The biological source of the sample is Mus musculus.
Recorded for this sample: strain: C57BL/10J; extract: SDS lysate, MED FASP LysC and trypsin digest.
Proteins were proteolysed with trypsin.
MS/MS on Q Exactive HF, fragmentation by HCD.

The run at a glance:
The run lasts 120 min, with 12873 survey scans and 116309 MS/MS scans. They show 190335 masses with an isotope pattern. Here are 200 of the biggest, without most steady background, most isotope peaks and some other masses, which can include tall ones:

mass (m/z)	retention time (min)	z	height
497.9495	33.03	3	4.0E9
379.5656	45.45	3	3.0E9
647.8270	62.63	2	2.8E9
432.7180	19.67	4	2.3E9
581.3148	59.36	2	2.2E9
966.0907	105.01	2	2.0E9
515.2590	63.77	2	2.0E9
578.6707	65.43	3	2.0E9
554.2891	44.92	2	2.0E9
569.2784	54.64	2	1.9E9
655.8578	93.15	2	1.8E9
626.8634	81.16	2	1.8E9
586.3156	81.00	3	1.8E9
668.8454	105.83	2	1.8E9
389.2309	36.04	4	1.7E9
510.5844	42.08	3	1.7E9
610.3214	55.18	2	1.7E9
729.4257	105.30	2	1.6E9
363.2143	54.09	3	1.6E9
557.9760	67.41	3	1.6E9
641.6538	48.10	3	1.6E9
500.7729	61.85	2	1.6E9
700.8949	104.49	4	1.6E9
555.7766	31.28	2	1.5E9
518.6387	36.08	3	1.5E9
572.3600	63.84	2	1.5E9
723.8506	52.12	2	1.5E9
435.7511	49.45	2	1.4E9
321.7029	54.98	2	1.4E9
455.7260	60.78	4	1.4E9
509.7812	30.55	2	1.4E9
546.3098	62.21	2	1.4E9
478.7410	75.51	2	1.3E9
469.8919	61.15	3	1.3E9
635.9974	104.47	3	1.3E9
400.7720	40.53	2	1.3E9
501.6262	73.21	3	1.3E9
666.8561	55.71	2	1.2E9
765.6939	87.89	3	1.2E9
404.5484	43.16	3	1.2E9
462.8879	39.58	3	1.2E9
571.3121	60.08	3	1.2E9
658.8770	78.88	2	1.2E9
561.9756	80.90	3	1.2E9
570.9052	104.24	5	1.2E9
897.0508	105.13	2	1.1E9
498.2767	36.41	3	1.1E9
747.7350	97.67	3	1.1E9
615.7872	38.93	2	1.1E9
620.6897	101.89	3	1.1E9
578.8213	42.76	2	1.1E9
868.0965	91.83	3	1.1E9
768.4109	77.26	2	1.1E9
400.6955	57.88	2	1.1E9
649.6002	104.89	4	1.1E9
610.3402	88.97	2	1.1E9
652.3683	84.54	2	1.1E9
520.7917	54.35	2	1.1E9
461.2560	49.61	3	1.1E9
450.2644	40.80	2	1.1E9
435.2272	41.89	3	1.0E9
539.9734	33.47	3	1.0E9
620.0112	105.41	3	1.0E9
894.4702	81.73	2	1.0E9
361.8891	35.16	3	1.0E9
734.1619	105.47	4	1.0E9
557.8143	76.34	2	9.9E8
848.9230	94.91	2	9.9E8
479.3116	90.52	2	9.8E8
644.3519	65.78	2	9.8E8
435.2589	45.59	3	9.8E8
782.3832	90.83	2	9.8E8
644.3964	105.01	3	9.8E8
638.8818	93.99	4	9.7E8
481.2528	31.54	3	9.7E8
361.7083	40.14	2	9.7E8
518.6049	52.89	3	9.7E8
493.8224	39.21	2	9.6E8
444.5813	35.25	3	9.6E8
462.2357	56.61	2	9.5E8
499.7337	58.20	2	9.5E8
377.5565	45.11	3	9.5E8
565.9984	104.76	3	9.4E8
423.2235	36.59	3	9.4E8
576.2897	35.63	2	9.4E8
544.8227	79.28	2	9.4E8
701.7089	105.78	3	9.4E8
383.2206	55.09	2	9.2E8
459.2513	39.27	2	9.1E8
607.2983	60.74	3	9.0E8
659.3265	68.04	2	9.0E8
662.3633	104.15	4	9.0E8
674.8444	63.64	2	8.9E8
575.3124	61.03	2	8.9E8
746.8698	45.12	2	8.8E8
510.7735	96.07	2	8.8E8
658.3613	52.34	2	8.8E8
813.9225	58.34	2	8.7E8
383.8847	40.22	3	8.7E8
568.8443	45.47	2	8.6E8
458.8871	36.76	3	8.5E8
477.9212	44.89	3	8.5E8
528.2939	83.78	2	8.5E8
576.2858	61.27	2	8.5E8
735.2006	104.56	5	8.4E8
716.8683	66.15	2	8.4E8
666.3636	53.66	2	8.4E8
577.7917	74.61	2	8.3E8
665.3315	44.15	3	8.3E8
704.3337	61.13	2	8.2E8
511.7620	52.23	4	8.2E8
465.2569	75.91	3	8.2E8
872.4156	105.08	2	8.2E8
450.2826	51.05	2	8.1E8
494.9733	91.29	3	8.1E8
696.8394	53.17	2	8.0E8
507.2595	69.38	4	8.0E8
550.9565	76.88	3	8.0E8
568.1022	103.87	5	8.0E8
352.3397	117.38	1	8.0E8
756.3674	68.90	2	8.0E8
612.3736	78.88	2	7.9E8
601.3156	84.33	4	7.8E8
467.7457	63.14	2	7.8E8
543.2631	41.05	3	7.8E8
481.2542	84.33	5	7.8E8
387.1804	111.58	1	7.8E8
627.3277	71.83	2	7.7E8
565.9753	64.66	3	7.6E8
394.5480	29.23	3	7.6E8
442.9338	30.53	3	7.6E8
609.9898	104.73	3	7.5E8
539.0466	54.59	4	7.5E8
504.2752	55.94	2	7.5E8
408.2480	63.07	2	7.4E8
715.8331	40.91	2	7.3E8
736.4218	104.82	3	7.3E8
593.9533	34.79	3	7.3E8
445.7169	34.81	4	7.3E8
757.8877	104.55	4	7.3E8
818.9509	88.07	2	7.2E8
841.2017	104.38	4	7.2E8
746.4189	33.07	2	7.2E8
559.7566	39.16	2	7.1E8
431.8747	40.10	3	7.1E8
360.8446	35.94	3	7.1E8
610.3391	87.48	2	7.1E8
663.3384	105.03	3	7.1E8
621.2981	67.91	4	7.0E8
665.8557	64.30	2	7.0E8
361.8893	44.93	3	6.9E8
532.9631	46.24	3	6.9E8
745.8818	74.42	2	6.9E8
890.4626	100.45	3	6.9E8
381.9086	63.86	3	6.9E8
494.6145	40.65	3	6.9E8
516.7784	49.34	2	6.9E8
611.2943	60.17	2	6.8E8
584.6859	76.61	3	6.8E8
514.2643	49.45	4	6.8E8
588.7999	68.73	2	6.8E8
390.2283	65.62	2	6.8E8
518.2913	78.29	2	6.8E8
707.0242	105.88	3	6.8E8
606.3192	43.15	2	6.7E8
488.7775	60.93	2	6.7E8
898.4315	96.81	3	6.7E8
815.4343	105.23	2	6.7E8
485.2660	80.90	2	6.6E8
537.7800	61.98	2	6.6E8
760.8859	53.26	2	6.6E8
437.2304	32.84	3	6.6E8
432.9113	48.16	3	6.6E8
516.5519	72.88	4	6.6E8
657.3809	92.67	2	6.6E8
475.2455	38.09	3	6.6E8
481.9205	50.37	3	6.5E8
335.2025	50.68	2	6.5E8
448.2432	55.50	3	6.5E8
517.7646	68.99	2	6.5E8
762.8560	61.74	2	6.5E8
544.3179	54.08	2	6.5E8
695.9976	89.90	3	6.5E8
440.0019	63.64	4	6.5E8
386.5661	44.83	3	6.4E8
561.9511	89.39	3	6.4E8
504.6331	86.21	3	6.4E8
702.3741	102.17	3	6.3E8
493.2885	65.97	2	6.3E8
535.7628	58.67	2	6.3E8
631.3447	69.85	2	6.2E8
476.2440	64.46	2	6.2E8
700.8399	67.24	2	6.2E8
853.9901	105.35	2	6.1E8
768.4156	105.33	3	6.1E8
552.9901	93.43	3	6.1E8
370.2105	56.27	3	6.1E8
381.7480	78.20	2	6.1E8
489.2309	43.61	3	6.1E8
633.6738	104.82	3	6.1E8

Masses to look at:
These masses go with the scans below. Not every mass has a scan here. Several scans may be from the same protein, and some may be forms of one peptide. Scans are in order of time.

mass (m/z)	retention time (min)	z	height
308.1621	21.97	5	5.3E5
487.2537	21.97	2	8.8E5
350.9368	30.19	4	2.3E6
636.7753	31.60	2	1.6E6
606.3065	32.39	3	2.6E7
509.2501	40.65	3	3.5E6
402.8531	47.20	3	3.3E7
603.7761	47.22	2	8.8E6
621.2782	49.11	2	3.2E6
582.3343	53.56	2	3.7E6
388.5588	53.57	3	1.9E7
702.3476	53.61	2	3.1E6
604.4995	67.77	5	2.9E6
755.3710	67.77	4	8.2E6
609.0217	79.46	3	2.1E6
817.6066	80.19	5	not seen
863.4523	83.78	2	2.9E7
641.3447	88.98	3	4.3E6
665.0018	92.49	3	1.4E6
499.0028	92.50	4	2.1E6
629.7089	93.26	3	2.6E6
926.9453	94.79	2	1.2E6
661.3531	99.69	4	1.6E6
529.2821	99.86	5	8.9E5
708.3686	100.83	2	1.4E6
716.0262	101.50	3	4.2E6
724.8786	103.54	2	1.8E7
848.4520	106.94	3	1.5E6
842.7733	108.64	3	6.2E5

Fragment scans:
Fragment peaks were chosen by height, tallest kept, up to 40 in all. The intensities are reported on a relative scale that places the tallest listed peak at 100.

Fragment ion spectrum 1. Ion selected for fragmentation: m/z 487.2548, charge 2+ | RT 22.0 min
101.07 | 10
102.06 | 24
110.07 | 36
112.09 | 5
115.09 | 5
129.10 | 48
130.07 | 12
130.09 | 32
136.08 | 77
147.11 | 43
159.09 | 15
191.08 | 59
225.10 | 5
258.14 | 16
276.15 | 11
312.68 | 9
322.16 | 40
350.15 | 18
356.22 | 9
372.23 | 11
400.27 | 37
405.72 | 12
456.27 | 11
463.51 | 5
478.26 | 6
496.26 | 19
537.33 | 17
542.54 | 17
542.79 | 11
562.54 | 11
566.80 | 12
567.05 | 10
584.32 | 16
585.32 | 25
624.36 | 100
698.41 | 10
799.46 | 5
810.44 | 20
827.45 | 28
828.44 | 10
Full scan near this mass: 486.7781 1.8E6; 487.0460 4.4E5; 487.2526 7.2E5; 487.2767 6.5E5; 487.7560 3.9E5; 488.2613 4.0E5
Likeliest peptide: YWSHPRK
Probability correct: 99%
From: Small ribosomal subunit protein uS14 (Rps29, P62274)
Matched peaks:
mz,ion
110.07,imm(H)
112.09,imm(R-NH3)
129.10,y1-H2O
130.09,y1-NH3
136.08,imm(Y)
147.11,y1
159.09,imm(W)
225.10,int SH
312.68,y5²⁺
322.16,a2
350.15,b2
400.27,y3
405.72,y6²⁺
537.33,y4
624.36,y5
810.44,y6

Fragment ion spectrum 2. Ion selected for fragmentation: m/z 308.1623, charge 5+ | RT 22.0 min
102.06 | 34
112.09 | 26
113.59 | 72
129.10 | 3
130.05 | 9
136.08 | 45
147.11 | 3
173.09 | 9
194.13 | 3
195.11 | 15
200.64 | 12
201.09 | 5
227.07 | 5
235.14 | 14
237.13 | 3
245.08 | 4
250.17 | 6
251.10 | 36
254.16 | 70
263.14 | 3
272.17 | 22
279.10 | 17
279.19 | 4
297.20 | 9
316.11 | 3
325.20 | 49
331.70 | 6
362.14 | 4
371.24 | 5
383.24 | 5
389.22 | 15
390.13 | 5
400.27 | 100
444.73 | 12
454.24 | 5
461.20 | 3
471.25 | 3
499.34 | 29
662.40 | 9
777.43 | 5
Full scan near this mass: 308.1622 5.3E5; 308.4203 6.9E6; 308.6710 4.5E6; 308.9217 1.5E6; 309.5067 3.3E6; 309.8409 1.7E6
Likeliest peptide: GHQQLYWSHPRK
Probability correct: 60%
From: Small ribosomal subunit protein uS14 (Rps29, P62274), if the peptide is right
Matched peaks:
mz,ion
112.09,imm(R-NH3)
129.10,y1-H2O
136.08,imm(Y)
147.11,y1
200.64,y3²⁺
383.24,y3-NH3
400.27,y3
Probable co-eluting peptide: RPAEDYVPRK, charge 4, m/z 308.42; its peaks: b2 254.16, b3 325.20, b4 454.24, y4 499.34, y5 662.40, y6 777.43

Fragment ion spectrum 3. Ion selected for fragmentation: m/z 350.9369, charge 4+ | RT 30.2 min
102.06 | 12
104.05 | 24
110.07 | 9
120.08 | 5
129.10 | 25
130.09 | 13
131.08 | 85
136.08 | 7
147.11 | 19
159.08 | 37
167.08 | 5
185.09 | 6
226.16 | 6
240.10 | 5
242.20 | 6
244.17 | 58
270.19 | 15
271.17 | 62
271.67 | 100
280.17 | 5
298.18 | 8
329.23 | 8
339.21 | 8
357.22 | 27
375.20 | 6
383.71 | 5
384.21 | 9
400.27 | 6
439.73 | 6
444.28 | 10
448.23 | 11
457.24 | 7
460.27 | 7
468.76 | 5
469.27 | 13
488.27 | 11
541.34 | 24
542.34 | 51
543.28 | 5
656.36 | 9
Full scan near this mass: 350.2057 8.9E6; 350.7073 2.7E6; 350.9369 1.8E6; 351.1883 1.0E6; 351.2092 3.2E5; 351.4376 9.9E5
Likeliest peptide: RLSMEQICRHK
Probability correct: 99%
From: Serine/threonine-protein kinase SIK3 (Sik3, Q6P4S6)
Matched peaks:
mz,ion
102.06,imm(E)
104.05,imm(M)
110.07,imm(H)
129.10,y1-H2O
130.09,y1-NH3
147.11,y1
242.20,a2
270.19,b2
329.23,a3
339.21,b3-H2O
357.22,b3
384.21,y6-NH3²⁺
448.23,y7-H2O²⁺
457.24,y7²⁺
488.27,b4
543.28,y4
656.36,y5

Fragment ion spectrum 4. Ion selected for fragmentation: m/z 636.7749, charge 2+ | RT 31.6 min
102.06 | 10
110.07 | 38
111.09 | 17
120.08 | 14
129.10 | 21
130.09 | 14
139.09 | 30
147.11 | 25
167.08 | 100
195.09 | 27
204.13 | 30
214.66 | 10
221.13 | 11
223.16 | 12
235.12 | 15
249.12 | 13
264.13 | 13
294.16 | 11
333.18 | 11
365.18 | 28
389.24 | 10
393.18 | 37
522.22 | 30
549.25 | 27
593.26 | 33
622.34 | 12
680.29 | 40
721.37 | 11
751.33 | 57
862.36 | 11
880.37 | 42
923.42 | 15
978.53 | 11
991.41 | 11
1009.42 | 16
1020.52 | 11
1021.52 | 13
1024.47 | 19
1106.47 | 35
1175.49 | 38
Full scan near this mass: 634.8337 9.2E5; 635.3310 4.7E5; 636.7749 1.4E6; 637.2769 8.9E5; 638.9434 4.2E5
Likeliest peptide: unknown

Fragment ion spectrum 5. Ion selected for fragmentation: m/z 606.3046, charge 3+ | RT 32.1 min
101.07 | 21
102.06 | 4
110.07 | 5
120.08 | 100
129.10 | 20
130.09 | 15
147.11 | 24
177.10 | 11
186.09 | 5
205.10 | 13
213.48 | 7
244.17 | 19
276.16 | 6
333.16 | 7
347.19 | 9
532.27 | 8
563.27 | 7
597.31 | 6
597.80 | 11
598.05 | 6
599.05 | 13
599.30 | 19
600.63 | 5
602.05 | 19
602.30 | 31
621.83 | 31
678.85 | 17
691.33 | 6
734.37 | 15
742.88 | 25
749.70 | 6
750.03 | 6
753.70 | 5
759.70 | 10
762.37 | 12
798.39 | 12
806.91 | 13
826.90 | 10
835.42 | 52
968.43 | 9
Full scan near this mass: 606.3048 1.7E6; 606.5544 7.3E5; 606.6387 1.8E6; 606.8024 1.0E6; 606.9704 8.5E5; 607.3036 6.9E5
Likeliest peptide: FGQQNPRQVAQSEAEK
Probability correct: 99%
From: Zinc finger CCCH domain-containing protein 15 (Zc3h15, Q3TIV5)
Matched peaks:
mz,ion
101.07,imm(Q)
102.06,imm(E)
120.08,imm(F)
129.10,y1-H2O
130.09,y1-NH3
147.11,y1
177.10,a2
186.09,int GQ
205.10,b2
276.16,y2
333.16,b3
347.19,y3
563.27,y5
600.63,precursor-NH3³⁺
621.83,y11²⁺
678.85,y12²⁺
691.33,y6
734.37,y13-NH3²⁺
742.88,y13²⁺
762.37,y7
798.39,y14-NH3²⁺
806.91,y14²⁺
826.90,b15-H2O²⁺
835.42,y15²⁺

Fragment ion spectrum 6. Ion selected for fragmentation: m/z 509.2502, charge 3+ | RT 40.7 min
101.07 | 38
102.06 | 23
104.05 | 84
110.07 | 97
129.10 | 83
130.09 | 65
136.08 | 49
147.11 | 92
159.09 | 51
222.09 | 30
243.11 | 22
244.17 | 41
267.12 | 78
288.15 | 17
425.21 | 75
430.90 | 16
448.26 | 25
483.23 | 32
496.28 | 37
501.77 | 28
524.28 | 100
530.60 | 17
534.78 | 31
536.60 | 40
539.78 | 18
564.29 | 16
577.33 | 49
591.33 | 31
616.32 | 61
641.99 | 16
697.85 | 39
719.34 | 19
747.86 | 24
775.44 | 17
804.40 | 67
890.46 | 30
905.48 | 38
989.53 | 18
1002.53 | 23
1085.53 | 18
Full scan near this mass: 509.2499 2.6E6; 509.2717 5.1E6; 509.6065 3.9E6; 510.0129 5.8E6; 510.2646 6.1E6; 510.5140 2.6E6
Likeliest peptide: MYGGQVDERTLEK
Probability correct: 99%
From: Serine/threonine-protein kinase SIK3 (Sik3, Q6P4S6)
Matched peaks:
mz,ion
101.07,imm(Q)
102.06,imm(E)
104.05,imm(M)
129.10,y1-H2O
130.09,y1-NH3
136.08,imm(Y)
147.11,y1
243.11,int GGQ
267.12,a2
616.32,y11²⁺
697.85,y12²⁺
775.44,y6
890.46,y7
989.53,y8

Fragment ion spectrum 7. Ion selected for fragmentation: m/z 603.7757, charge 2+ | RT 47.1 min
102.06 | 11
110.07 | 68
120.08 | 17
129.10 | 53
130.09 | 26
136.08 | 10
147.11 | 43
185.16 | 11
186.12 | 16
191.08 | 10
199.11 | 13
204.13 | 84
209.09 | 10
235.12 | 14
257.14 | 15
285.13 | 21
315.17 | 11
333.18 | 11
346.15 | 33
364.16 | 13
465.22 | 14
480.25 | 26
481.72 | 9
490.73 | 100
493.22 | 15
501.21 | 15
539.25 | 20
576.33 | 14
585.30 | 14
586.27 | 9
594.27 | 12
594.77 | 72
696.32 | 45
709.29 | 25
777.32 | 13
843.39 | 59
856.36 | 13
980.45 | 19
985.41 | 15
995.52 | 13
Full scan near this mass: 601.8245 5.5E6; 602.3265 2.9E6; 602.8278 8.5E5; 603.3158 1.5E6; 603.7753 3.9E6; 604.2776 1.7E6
Likeliest peptide: EPHFTDFEGK
Probability correct: 99%
From: Sodium-coupled neutral amino acid transporter 3 (Slc38a3, Q9DCP2)
Matched peaks:
mz,ion
102.06,a1
110.07,imm(H)
120.08,imm(F)
129.10,y1-H2O
130.09,y1-NH3
147.11,y1
186.12,y2-H2O
199.11,a2
204.13,y2
209.09,b2-H2O
235.12,int PH
257.14,int HF-CO
285.13,int HF
315.17,y3-H2O
333.18,y3
346.15,b3-H2O
364.16,b3
480.25,y4
481.72,y8-H2O²⁺
490.73,y8²⁺
493.22,b4-H2O
501.21,int HFTD
539.25,y9²⁺
594.27,b5-H2O
594.77,precursor-H2O²⁺
696.32,y6
709.29,b6-H2O
843.39,y7
856.36,b7-H2O
980.45,y8
985.41,b8-H2O

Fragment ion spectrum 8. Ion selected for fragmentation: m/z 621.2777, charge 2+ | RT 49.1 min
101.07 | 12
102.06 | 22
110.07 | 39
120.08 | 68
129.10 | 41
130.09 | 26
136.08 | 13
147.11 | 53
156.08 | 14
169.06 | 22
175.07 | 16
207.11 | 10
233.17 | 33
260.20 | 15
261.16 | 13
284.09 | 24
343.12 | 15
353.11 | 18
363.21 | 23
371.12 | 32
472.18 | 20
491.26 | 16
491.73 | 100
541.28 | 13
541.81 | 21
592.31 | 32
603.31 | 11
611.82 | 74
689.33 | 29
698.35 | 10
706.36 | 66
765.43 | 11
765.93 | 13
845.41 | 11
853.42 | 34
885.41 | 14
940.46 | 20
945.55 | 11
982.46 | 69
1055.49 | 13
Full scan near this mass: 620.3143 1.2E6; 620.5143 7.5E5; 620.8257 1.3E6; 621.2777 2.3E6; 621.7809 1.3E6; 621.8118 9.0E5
Likeliest peptide: EGDSFNTQCLK
Probability correct: 99%
From: Trafficking protein particle complex subunit 12 (Trappc12, Q8K2L8)
Matched peaks:
mz,ion
101.07,imm(Q)
102.06,a1
120.08,imm(F)
129.10,y1-H2O
130.09,y1-NH3
147.11,y1
169.06,b2-H2O
260.20,y2
284.09,b3-H2O
363.21,y3
371.12,b4-H2O
491.26,y4
592.31,y5
689.33,y6-NH3
706.36,y6
853.42,y7
940.46,y8
1055.49,y9

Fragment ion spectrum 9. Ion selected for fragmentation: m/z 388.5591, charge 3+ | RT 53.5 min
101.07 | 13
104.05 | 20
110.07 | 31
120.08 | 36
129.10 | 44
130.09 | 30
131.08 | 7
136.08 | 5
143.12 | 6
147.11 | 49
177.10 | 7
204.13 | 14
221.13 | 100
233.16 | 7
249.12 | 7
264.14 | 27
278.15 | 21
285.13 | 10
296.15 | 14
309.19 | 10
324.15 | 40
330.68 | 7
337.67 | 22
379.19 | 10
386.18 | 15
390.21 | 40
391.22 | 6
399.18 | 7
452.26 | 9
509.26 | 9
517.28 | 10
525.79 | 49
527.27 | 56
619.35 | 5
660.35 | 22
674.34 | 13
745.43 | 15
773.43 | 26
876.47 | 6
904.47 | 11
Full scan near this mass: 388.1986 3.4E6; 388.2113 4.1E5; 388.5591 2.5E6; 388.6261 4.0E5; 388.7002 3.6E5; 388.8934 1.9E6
Likeliest peptide: IFREVQIMK
Probability correct: 99%
From: Serine/threonine-protein kinase SIK3 (Sik3, Q6P4S6)
Matched peaks:
mz,ion
101.07,imm(Q)
104.05,imm(M)
120.08,imm(F)
129.10,y1-H2O
130.09,y1-NH3
147.11,y1
233.16,a2
278.15,y2
452.26,y7²⁺
517.28,y8-NH3²⁺
525.79,y8²⁺
745.43,a6
773.43,b6

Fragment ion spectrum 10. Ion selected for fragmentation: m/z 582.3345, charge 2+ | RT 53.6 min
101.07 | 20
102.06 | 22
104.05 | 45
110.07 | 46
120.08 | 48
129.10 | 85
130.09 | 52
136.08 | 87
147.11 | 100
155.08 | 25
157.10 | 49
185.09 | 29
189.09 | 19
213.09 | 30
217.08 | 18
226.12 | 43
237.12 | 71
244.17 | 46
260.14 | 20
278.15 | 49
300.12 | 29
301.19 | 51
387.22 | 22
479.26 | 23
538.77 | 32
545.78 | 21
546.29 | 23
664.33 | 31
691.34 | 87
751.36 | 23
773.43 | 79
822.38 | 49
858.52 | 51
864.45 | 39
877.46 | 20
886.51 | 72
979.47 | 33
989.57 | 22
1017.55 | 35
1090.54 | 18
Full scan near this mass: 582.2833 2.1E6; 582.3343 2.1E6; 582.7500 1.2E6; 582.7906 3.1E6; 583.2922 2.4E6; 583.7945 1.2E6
Same neutral mass as scan 9, in a different charge state and at about the same time. The peaks in common include scan 9's b6, y1 and y2.
Likeliest peptide: IFREVQIMK
Probability correct: 98%
From: Serine/threonine-protein kinase SIK3 (Sik3, Q6P4S6)
Matched peaks:
mz,ion
101.07,imm(Q)
102.06,imm(E)
104.05,imm(M)
120.08,imm(F)
129.10,y1-H2O
130.09,y1-NH3
147.11,y1
260.14,y2-H2O
278.15,y2
387.22,b6²⁺
773.43,b6
858.52,a7
886.51,b7
989.57,a8
1017.55,b8
Probable co-eluting peptide: TYSECEDGTYSPEISWHHGK, charge 4, m/z 582.25; its peaks: y5 664.33, y6 751.36, y7 864.45, y9 1090.54

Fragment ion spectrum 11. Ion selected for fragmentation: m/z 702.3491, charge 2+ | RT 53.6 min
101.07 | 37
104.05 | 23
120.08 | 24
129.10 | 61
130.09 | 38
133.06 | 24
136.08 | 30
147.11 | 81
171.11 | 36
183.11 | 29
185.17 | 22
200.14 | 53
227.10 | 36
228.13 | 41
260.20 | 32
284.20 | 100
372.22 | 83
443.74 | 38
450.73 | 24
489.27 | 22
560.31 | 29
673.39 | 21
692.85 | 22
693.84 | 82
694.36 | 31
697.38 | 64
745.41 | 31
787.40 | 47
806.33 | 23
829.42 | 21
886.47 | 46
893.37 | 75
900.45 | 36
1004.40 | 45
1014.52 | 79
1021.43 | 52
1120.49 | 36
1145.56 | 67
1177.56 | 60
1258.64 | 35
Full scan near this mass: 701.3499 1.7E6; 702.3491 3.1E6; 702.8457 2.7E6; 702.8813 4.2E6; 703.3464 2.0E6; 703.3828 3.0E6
Likeliest peptide: GLLVQSCDSEPAGK
Probability correct: 99%
From: 8-oxo-dGDP phosphatase NUDT18 (Nudt18, Q3U2V3)
Matched peaks:
mz,ion
101.07,imm(Q)
129.10,y1-H2O
130.09,y1-NH3
147.11,y1
171.11,b2
284.20,b3
372.22,y4
806.33,y8
893.37,y9
1004.40,y10-NH3
1021.43,y10
1120.49,y11

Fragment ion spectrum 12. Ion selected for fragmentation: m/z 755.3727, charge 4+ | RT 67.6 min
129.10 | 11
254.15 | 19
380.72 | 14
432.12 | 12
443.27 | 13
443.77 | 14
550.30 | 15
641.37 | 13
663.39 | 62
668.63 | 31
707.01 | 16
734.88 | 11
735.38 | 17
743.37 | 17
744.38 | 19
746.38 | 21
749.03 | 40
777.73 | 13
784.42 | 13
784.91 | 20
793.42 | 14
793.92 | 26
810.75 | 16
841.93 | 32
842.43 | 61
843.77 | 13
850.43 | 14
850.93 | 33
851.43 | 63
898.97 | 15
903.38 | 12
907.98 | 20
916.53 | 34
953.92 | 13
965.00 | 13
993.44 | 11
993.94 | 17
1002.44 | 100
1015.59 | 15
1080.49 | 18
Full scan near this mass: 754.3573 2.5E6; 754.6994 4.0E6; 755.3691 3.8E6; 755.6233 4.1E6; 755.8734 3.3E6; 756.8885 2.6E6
Likeliest peptide: HLEGLLPVGVPTTDTQRTEDTQHCGEGK
Probability correct: 90%
From: Sodium-coupled neutral amino acid transporter 3 (Slc38a3, Q9DCP2)
Matched peaks:
mz,ion
129.10,y1-H2O
254.15,int PVG
380.72,b7²⁺
550.30,b5
663.39,b6
668.63,y18³⁺
898.97,b17-H2O²⁺
903.38,y16²⁺
907.98,b17²⁺
916.53,b9
953.92,y17²⁺
993.44,y18-H2O²⁺
993.94,y18-NH3²⁺
1002.44,y18²⁺
1015.59,b10
1080.49,y20²⁺

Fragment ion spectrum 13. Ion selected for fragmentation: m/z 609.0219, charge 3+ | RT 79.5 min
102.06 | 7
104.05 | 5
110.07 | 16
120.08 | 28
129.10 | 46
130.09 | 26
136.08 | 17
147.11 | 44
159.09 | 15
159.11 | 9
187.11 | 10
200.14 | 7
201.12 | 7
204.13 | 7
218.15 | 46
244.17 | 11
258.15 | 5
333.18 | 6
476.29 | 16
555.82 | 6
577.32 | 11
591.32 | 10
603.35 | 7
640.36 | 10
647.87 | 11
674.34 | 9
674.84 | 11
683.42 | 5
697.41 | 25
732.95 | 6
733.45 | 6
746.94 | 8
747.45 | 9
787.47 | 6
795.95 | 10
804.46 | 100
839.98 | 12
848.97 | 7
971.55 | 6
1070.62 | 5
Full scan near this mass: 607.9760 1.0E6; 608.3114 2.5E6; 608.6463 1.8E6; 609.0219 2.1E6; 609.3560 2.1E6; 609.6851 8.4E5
Likeliest peptide: RQIAWALRDLAVVDAK
Probability correct: 90%
From: Exocyst complex component 1 (Exoc1, Q8R3S6)
Matched peaks:
mz,ion
129.10,y1-H2O
130.09,y1-NH3
147.11,y1
159.09,imm(W)
200.14,y2-H2O
201.12,y2-NH3
218.15,y2
333.18,y3
555.82,b9²⁺
577.32,y11-NH3²⁺
603.35,precursor-NH3³⁺
647.87,b11²⁺
697.41,b12²⁺
746.94,b13²⁺
795.95,b14-NH3²⁺
804.46,b14²⁺
839.98,b15²⁺

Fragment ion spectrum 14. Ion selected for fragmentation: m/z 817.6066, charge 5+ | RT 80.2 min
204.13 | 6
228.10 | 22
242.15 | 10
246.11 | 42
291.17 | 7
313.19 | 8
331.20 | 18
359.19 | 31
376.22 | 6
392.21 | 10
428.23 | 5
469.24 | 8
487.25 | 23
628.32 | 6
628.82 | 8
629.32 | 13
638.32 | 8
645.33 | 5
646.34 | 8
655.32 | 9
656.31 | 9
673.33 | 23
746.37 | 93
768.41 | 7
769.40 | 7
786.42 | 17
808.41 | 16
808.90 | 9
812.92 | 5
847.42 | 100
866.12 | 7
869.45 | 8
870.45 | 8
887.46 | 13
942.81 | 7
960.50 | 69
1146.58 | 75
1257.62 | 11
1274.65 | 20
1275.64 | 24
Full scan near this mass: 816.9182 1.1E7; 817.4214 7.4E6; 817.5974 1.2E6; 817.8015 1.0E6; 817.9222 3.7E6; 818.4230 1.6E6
Likeliest peptide: LQQHQNMSASMTEAEDLDGGSLLRQHSSGTLLPVSSEK isolated at M+2
Probability correct: 45%
From: Exocyst complex component 1 (Exoc1, Q8R3S6), if the peptide is right
Matched peaks:
mz,ion
242.15,b2
629.32,y6-NH3
646.34,y6
866.12,y25³⁺
942.81,y27³⁺

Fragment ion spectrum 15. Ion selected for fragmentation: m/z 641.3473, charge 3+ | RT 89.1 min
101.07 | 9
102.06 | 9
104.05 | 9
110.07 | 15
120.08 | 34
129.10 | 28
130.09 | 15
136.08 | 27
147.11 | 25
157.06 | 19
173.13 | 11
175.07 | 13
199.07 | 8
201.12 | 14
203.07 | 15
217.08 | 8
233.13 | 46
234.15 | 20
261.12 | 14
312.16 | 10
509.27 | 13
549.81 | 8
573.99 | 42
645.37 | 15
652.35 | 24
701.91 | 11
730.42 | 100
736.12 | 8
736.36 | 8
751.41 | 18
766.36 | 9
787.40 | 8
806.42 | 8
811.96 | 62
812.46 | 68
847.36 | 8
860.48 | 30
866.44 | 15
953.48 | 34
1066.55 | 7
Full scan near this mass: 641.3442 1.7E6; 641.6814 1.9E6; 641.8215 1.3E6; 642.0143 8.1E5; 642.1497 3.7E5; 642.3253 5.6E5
Likeliest peptide: SDPYGIIRVGNQIFQSK
Probability correct: 90%
From: Extended synaptotagmin-2 (Esyt2, Q3TZZ7)
Matched peaks:
mz,ion
101.07,imm(Q)
120.08,imm(F)
129.10,y1-H2O
130.09,y1-NH3
136.08,imm(Y)
147.11,y1
175.07,a2
203.07,b2
233.13,int PY-CO
234.15,y2
261.12,int PY
509.27,y4
573.99,y15³⁺
645.37,y11²⁺
701.91,y12²⁺
730.42,y13²⁺
811.96,y14²⁺
812.46,y14²⁺+i
860.48,y15²⁺

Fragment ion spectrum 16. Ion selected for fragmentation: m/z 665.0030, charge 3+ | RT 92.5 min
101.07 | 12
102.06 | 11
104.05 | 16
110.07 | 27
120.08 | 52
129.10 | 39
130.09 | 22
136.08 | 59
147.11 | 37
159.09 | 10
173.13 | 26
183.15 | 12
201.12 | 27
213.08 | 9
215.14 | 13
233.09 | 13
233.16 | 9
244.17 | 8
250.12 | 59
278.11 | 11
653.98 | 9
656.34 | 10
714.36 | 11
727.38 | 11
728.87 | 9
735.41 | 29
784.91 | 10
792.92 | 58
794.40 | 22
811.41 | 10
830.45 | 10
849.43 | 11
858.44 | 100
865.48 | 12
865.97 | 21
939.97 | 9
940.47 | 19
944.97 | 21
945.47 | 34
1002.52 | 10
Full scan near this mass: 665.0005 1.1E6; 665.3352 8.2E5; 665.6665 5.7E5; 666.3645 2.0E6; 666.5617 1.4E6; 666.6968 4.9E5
Likeliest peptide: NYMDYLSRLYEREIK
Probability correct: 90%
From: Exocyst complex component 1 (Exoc1, Q8R3S6)
Matched peaks:
mz,ion
102.06,imm(E)
104.05,imm(M)
129.10,y1-H2O
130.09,y1-NH3
136.08,imm(Y)
147.11,y1
173.13,int LS-CO
201.12,int LS
250.12,a2
278.11,b2
735.41,y11²⁺
792.92,y12²⁺
849.43,y13-H2O²⁺
858.44,y13²⁺
939.97,y14²⁺
940.47,y14²⁺+i

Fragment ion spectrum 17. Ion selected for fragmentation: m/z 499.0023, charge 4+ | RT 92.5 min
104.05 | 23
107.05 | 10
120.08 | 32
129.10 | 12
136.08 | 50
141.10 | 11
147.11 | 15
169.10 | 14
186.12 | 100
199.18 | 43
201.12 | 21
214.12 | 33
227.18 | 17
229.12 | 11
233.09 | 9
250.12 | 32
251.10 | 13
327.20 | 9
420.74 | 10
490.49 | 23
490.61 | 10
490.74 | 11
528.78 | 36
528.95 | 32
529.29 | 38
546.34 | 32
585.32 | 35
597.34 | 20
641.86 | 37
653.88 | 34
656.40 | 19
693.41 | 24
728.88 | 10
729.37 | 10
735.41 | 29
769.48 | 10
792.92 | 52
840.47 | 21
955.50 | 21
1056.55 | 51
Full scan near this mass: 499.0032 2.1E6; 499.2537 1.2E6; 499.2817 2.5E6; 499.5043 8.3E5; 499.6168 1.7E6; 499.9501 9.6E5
The same neutral mass as scan 16, at another charge and at about the same time. The peaks in common include that scan's y1, y11²⁺ and y12²⁺.
Likeliest peptide: NYMDYLSRLYEREIK
Probability correct: 90%
From: Exocyst complex component 1 (Exoc1, Q8R3S6)
Matched peaks:
mz,ion
104.05,imm(M)
129.10,y1-H2O
136.08,imm(Y)
147.11,y1
250.12,a2
490.61,y11³⁺
528.95,y12³⁺
529.29,y12³⁺+i
597.34,y9²⁺
653.88,y10²⁺
735.41,y11²⁺
792.92,y12²⁺
Probable co-eluting peptide: NVLITDFFGSVRK, charge 3, m/z 499.28; its peaks: b2 214.12, b3 327.20, y5 546.34, y6 693.41, y7 840.47, y8 955.50, y9 1056.55

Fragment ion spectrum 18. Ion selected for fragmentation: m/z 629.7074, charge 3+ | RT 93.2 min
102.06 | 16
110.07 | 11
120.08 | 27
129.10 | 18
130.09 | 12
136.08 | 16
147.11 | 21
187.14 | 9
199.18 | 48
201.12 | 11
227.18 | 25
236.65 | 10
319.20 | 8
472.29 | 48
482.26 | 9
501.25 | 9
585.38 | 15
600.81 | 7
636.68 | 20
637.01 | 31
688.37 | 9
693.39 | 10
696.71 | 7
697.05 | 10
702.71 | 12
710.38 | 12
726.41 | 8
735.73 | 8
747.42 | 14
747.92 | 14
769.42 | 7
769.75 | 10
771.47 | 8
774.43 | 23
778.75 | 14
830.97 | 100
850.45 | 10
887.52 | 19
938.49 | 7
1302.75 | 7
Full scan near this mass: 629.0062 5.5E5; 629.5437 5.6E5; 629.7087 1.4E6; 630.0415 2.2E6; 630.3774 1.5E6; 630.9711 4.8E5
Likeliest peptide: LLLYRLQESSVIPLSR
Probability correct: 90%
From: 8-oxo-dGDP phosphatase NUDT18 (Nudt18, Q3U2V3)
Matched peaks:
mz,ion
102.06,imm(E)
136.08,imm(Y)
199.18,a2
201.12,int LS
227.18,b2
236.65,y4²⁺
472.29,y4
585.38,y5
771.47,y7
774.43,y13²⁺
830.97,y14²⁺
887.52,y15²⁺
1302.75,b11

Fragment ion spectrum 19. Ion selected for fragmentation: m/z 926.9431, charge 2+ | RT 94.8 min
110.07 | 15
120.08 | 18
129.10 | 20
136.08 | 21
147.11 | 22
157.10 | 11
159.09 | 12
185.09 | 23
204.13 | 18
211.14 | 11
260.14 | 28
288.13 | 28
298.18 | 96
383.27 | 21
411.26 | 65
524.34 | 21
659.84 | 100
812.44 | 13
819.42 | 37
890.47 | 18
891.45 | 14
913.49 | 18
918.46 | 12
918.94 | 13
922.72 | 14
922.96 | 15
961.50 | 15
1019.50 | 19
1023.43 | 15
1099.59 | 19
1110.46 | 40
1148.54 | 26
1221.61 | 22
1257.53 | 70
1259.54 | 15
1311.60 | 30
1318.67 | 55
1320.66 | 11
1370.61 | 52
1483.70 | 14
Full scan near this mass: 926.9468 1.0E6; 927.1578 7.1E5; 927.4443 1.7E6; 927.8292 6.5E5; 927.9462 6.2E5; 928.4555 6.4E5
Likeliest peptide: TWCGSPPYAAPELFEGK
Probability correct: 90%
From: Serine/threonine-protein kinase SIK3 (Sik3, Q6P4S6)
Matched peaks:
mz,ion
120.08,imm(F)
129.10,y1-H2O
136.08,imm(Y)
147.11,y1
159.09,imm(W)
204.13,y2
260.14,a2
288.13,b2
659.84,y12²⁺
819.42,y7
890.47,y8
961.50,y9
1221.61,y11
1318.67,y12

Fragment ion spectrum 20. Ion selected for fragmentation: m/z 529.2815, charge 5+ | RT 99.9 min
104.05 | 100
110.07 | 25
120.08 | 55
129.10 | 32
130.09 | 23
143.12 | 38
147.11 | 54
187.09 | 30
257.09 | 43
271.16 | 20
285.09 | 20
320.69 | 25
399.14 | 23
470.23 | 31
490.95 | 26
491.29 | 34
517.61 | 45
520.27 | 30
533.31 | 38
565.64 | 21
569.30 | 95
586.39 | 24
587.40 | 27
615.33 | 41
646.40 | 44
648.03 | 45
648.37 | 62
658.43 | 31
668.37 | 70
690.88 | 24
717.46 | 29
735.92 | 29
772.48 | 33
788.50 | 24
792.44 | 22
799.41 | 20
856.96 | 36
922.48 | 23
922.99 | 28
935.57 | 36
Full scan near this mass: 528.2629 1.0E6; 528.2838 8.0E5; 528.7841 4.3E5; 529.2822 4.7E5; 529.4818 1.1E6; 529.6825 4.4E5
Likeliest peptide: TPRDVVMMENFHHIFATLSRLK
Probability correct: 90%
From: Exocyst complex component 1 (Exoc1, Q8R3S6)
Matched peaks:
mz,ion
104.05,imm(M)
110.07,imm(H)
120.08,imm(F)
129.10,y1-H2O
130.09,y1-NH3
147.11,y1
470.23,b4
569.30,b5
615.33,y15³⁺
668.37,b6
717.46,y6
788.50,y7
792.44,y13²⁺
799.41,b7
856.96,y14²⁺
922.48,y15²⁺
935.57,y8

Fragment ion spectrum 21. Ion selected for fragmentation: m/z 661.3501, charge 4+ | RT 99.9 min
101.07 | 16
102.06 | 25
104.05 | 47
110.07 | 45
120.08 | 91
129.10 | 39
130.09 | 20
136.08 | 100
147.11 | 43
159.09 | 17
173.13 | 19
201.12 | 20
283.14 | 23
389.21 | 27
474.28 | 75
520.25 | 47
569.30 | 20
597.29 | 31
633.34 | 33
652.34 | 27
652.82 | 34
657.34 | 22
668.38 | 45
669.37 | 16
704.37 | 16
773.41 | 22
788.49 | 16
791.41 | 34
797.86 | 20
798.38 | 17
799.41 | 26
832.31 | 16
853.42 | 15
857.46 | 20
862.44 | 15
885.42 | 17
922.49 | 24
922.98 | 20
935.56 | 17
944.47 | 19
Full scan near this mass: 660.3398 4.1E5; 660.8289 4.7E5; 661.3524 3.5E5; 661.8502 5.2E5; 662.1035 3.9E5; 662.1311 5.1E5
The same neutral mass as scan 20, in a different charge state and at about the same time. Recurring here: that scan's b5, b6, b7, y1, y7, y8 and y15²⁺.
Likeliest peptide: TPRDVVMMENFHHIFATLSRLK
Probability correct: 90%
From: Exocyst complex component 1 (Exoc1, Q8R3S6)
Matched peaks:
mz,ion
102.06,imm(E)
104.05,imm(M)
110.07,imm(H)
120.08,imm(F)
129.10,y1-H2O
130.09,y1-NH3
147.11,y1
569.30,b5
668.38,b6
788.49,y7
797.86,b13²⁺
799.41,b7
922.49,y15²⁺
935.56,y8

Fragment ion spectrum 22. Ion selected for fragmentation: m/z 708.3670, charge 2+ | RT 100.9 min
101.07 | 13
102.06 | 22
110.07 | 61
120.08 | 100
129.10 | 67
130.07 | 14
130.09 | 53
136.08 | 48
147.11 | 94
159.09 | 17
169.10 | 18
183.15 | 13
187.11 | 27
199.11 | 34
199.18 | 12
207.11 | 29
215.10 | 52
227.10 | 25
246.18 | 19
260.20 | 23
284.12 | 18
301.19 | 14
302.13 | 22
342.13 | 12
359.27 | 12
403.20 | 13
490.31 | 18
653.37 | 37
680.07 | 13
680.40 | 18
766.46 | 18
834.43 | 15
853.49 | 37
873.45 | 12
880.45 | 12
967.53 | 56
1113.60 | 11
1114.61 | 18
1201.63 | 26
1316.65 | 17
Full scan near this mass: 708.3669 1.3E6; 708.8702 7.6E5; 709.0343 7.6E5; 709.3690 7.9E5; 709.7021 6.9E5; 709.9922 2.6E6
Likeliest peptide: VDSFNSLYMLVK
Probability correct: 99%
From: Exocyst complex component 1 (Exoc1, Q8R3S6)
Matched peaks:
mz,ion
120.08,imm(F)
129.10,y1-H2O
130.09,y1-NH3
136.08,imm(Y)
147.11,y1
187.11,a2
215.10,b2
246.18,y2
284.12,b3-H2O
302.13,b3
359.27,y3
490.31,y4
653.37,y5
766.46,y6
853.49,y7
967.53,y8
1114.61,y9
1201.63,y10
1316.65,y11

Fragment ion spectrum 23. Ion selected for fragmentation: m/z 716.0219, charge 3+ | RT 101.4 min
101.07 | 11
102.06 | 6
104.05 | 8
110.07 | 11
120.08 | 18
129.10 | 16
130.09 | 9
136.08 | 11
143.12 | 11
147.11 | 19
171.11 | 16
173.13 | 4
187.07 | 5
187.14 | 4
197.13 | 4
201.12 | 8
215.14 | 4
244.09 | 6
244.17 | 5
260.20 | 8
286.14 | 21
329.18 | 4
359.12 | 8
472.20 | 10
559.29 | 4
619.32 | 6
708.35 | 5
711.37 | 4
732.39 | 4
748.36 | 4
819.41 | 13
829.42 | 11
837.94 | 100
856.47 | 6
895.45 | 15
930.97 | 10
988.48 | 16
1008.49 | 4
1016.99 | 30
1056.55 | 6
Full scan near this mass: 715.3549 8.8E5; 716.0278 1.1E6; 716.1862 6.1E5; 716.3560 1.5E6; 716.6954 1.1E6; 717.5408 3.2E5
Likeliest peptide: LGDADPNFDRLIAECQQLK
Probability correct: 90%
From: Serine/threonine-protein kinase SIK3 (Sik3, Q6P4S6)
Matched peaks:
mz,ion
101.07,imm(Q)
102.06,imm(E)
120.08,imm(F)
129.10,y1-H2O
130.09,y1-NH3
143.12,a2
147.11,y1
171.11,b2
187.07,int DA
244.09,int GDA
260.20,y2
286.14,b3
359.12,int GDAD
472.20,b5
619.32,y5
732.39,y12²⁺
748.36,y6
819.41,y7
829.42,y14-NH3²⁺
837.94,y14²⁺
895.45,y15²⁺
930.97,y16²⁺
988.48,y17²⁺
1008.49,y18-NH3²⁺
1016.99,y18²⁺

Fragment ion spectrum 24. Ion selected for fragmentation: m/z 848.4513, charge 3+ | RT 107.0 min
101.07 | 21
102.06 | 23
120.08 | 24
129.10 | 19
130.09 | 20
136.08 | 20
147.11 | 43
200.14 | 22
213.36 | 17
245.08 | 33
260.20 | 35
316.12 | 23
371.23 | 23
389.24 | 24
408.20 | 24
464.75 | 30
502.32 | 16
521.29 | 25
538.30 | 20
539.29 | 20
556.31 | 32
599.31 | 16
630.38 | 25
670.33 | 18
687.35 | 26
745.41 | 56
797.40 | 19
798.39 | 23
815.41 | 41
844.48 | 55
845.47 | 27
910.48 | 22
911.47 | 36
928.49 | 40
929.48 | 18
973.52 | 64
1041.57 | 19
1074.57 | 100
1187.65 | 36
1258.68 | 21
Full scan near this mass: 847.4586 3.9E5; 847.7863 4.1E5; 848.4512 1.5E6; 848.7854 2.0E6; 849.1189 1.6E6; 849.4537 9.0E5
Likeliest peptide: QVNTLMQLLDEALTEVDQIELK
Probability correct: 99%
From: Exocyst complex component 1 (Exoc1, Q8R3S6)
Matched peaks:
mz,ion
101.07,a1
102.06,imm(E)
129.10,y1-H2O
130.09,y1-NH3
147.11,y1
200.14,a2
245.08,int DE
260.20,y2
316.12,int DEA
371.23,y3-H2O
389.24,y3
502.32,y4
538.30,b5-H2O
539.29,b5-NH3
556.31,b5
630.38,y5
670.33,b6-NH3
687.35,b6
745.41,y6
797.40,b7-H2O
798.39,b7-NH3
815.41,b7
844.48,y7
910.48,b8-H2O
911.47,b8-NH3
928.49,b8
973.52,y8
1041.57,b9
1074.57,y9
1187.65,y10
1258.68,y11

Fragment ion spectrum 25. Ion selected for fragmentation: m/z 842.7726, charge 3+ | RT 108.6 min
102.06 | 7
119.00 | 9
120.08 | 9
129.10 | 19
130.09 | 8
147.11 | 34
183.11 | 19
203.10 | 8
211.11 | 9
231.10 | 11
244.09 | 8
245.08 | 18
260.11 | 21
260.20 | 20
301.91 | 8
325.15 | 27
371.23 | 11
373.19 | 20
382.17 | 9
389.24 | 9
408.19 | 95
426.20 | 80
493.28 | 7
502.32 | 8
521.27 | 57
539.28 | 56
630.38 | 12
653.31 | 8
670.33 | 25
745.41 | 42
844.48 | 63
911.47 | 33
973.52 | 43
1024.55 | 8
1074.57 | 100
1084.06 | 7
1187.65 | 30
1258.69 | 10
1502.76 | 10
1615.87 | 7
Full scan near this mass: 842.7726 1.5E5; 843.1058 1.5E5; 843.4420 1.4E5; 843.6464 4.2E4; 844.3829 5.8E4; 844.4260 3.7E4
Relative to scan 24, this peptide measures about 17.04 Da lighter. Shared peaks include that scan's y4, y5, y6, y7, y8, y9, y10 and y11. Moved by the same mass: scan 24's b5 to 539.28, b6 to 670.33, b8 to 911.47, b9 to 1024.55.
Likeliest peptide: (-17.03)-QVNTLMQLLDEALTEVDQIELK
Probability correct: 99%
From: Exocyst complex component 1 (Exoc1, Q8R3S6)
Matched peaks:
mz,ion
102.06,imm(E)
129.10,y1-H2O
130.09,y1-NH3
147.11,y1
183.11,a2
203.10,int TE-CO
211.11,b2
231.10,int TE
244.09,int DQ
245.08,int DE
260.11,int MQ
260.20,y2
325.15,b3
371.23,y3-H2O
373.19,int LMQ
389.24,y3
408.19,b4-H2O
426.20,b4
502.32,y4
521.27,b5-H2O
539.28,b5
630.38,y5
670.33,b6
745.41,y6
844.48,y7
911.47,b8
973.52,y8
1024.55,b9
1074.57,y9
1187.65,y10
1258.69,y11
1502.76,y13

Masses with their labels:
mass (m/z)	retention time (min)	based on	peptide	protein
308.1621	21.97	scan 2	GHQQLYWSHPRK (uncertain)	Rps29, if the peptide is right
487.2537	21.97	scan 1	YWSHPRK	Rps29
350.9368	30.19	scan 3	RLSMEQICRHK	Sik3
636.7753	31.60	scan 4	unknown	-
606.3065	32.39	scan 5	FGQQNPRQVAQSEAEK	Zc3h15
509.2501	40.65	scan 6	MYGGQVDERTLEK	Sik3
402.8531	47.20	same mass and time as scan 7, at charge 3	EPHFTDFEGK	Slc38a3
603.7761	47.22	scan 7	EPHFTDFEGK	Slc38a3
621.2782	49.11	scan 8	EGDSFNTQCLK	Trappc12
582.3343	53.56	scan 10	IFREVQIMK	Sik3
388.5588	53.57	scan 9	IFREVQIMK	Sik3
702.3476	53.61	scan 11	GLLVQSCDSEPAGK	Nudt18
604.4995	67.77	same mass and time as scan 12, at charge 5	HLEGLLPVGVPTTDTQRTEDTQHCGEGK	Slc38a3
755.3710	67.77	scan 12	HLEGLLPVGVPTTDTQRTEDTQHCGEGK	Slc38a3
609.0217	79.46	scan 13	RQIAWALRDLAVVDAK	Exoc1
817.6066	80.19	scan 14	LQQHQNMSASMTEAEDLDGGSLLRQHSSGTLLPVSSEK isolated at M+2 (only a guess)	Exoc1, if the peptide is right
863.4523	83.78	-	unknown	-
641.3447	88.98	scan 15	SDPYGIIRVGNQIFQSK	Esyt2
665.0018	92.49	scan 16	NYMDYLSRLYEREIK	Exoc1
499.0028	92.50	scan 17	NYMDYLSRLYEREIK	Exoc1
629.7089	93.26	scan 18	LLLYRLQESSVIPLSR	Nudt18
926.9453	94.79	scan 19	TWCGSPPYAAPELFEGK	Sik3
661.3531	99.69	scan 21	TPRDVVMMENFHHIFATLSRLK	Exoc1
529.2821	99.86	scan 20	TPRDVVMMENFHHIFATLSRLK	Exoc1
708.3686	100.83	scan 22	VDSFNSLYMLVK	Exoc1
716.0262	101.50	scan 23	LGDADPNFDRLIAECQQLK	Sik3
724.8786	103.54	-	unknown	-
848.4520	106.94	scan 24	QVNTLMQLLDEALTEVDQIELK	Exoc1
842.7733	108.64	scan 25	(-17.03)-QVNTLMQLLDEALTEVDQIELK	Exoc1

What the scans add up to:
- Scans 3, 6, 9, 10, 19 and 23: 5 peptides of Serine/threonine-protein kinase SIK3 (Sik3, Q6P4S6). These scans cover residues 110-118, 221-237, 305-315, 319-337 and 709-721 of its 1369 residues.
- Scans 7 and 12: 2 peptides of Sodium-coupled neutral amino acid transporter 3 (Slc38a3, Q9DCP2). These scans cover residues 18-45 and 55-64 of its 505 residues.
- Scans 11 and 18: 2 peptides of 8-oxo-dGDP phosphatase NUDT18 (Nudt18, Q3U2V3). These scans cover residues 18-31 and 308-323 of its 323 residues.
- Scans 13, 16, 17, 20, 21, 22, 24 and 25: 5 peptides of Exocyst complex component 1 (Exoc1, Q8R3S6). These scans cover residues 66-81, 213-234, 409-423, 604-615 and 723-744 of its 894 residues. Scan 14 may belong here too.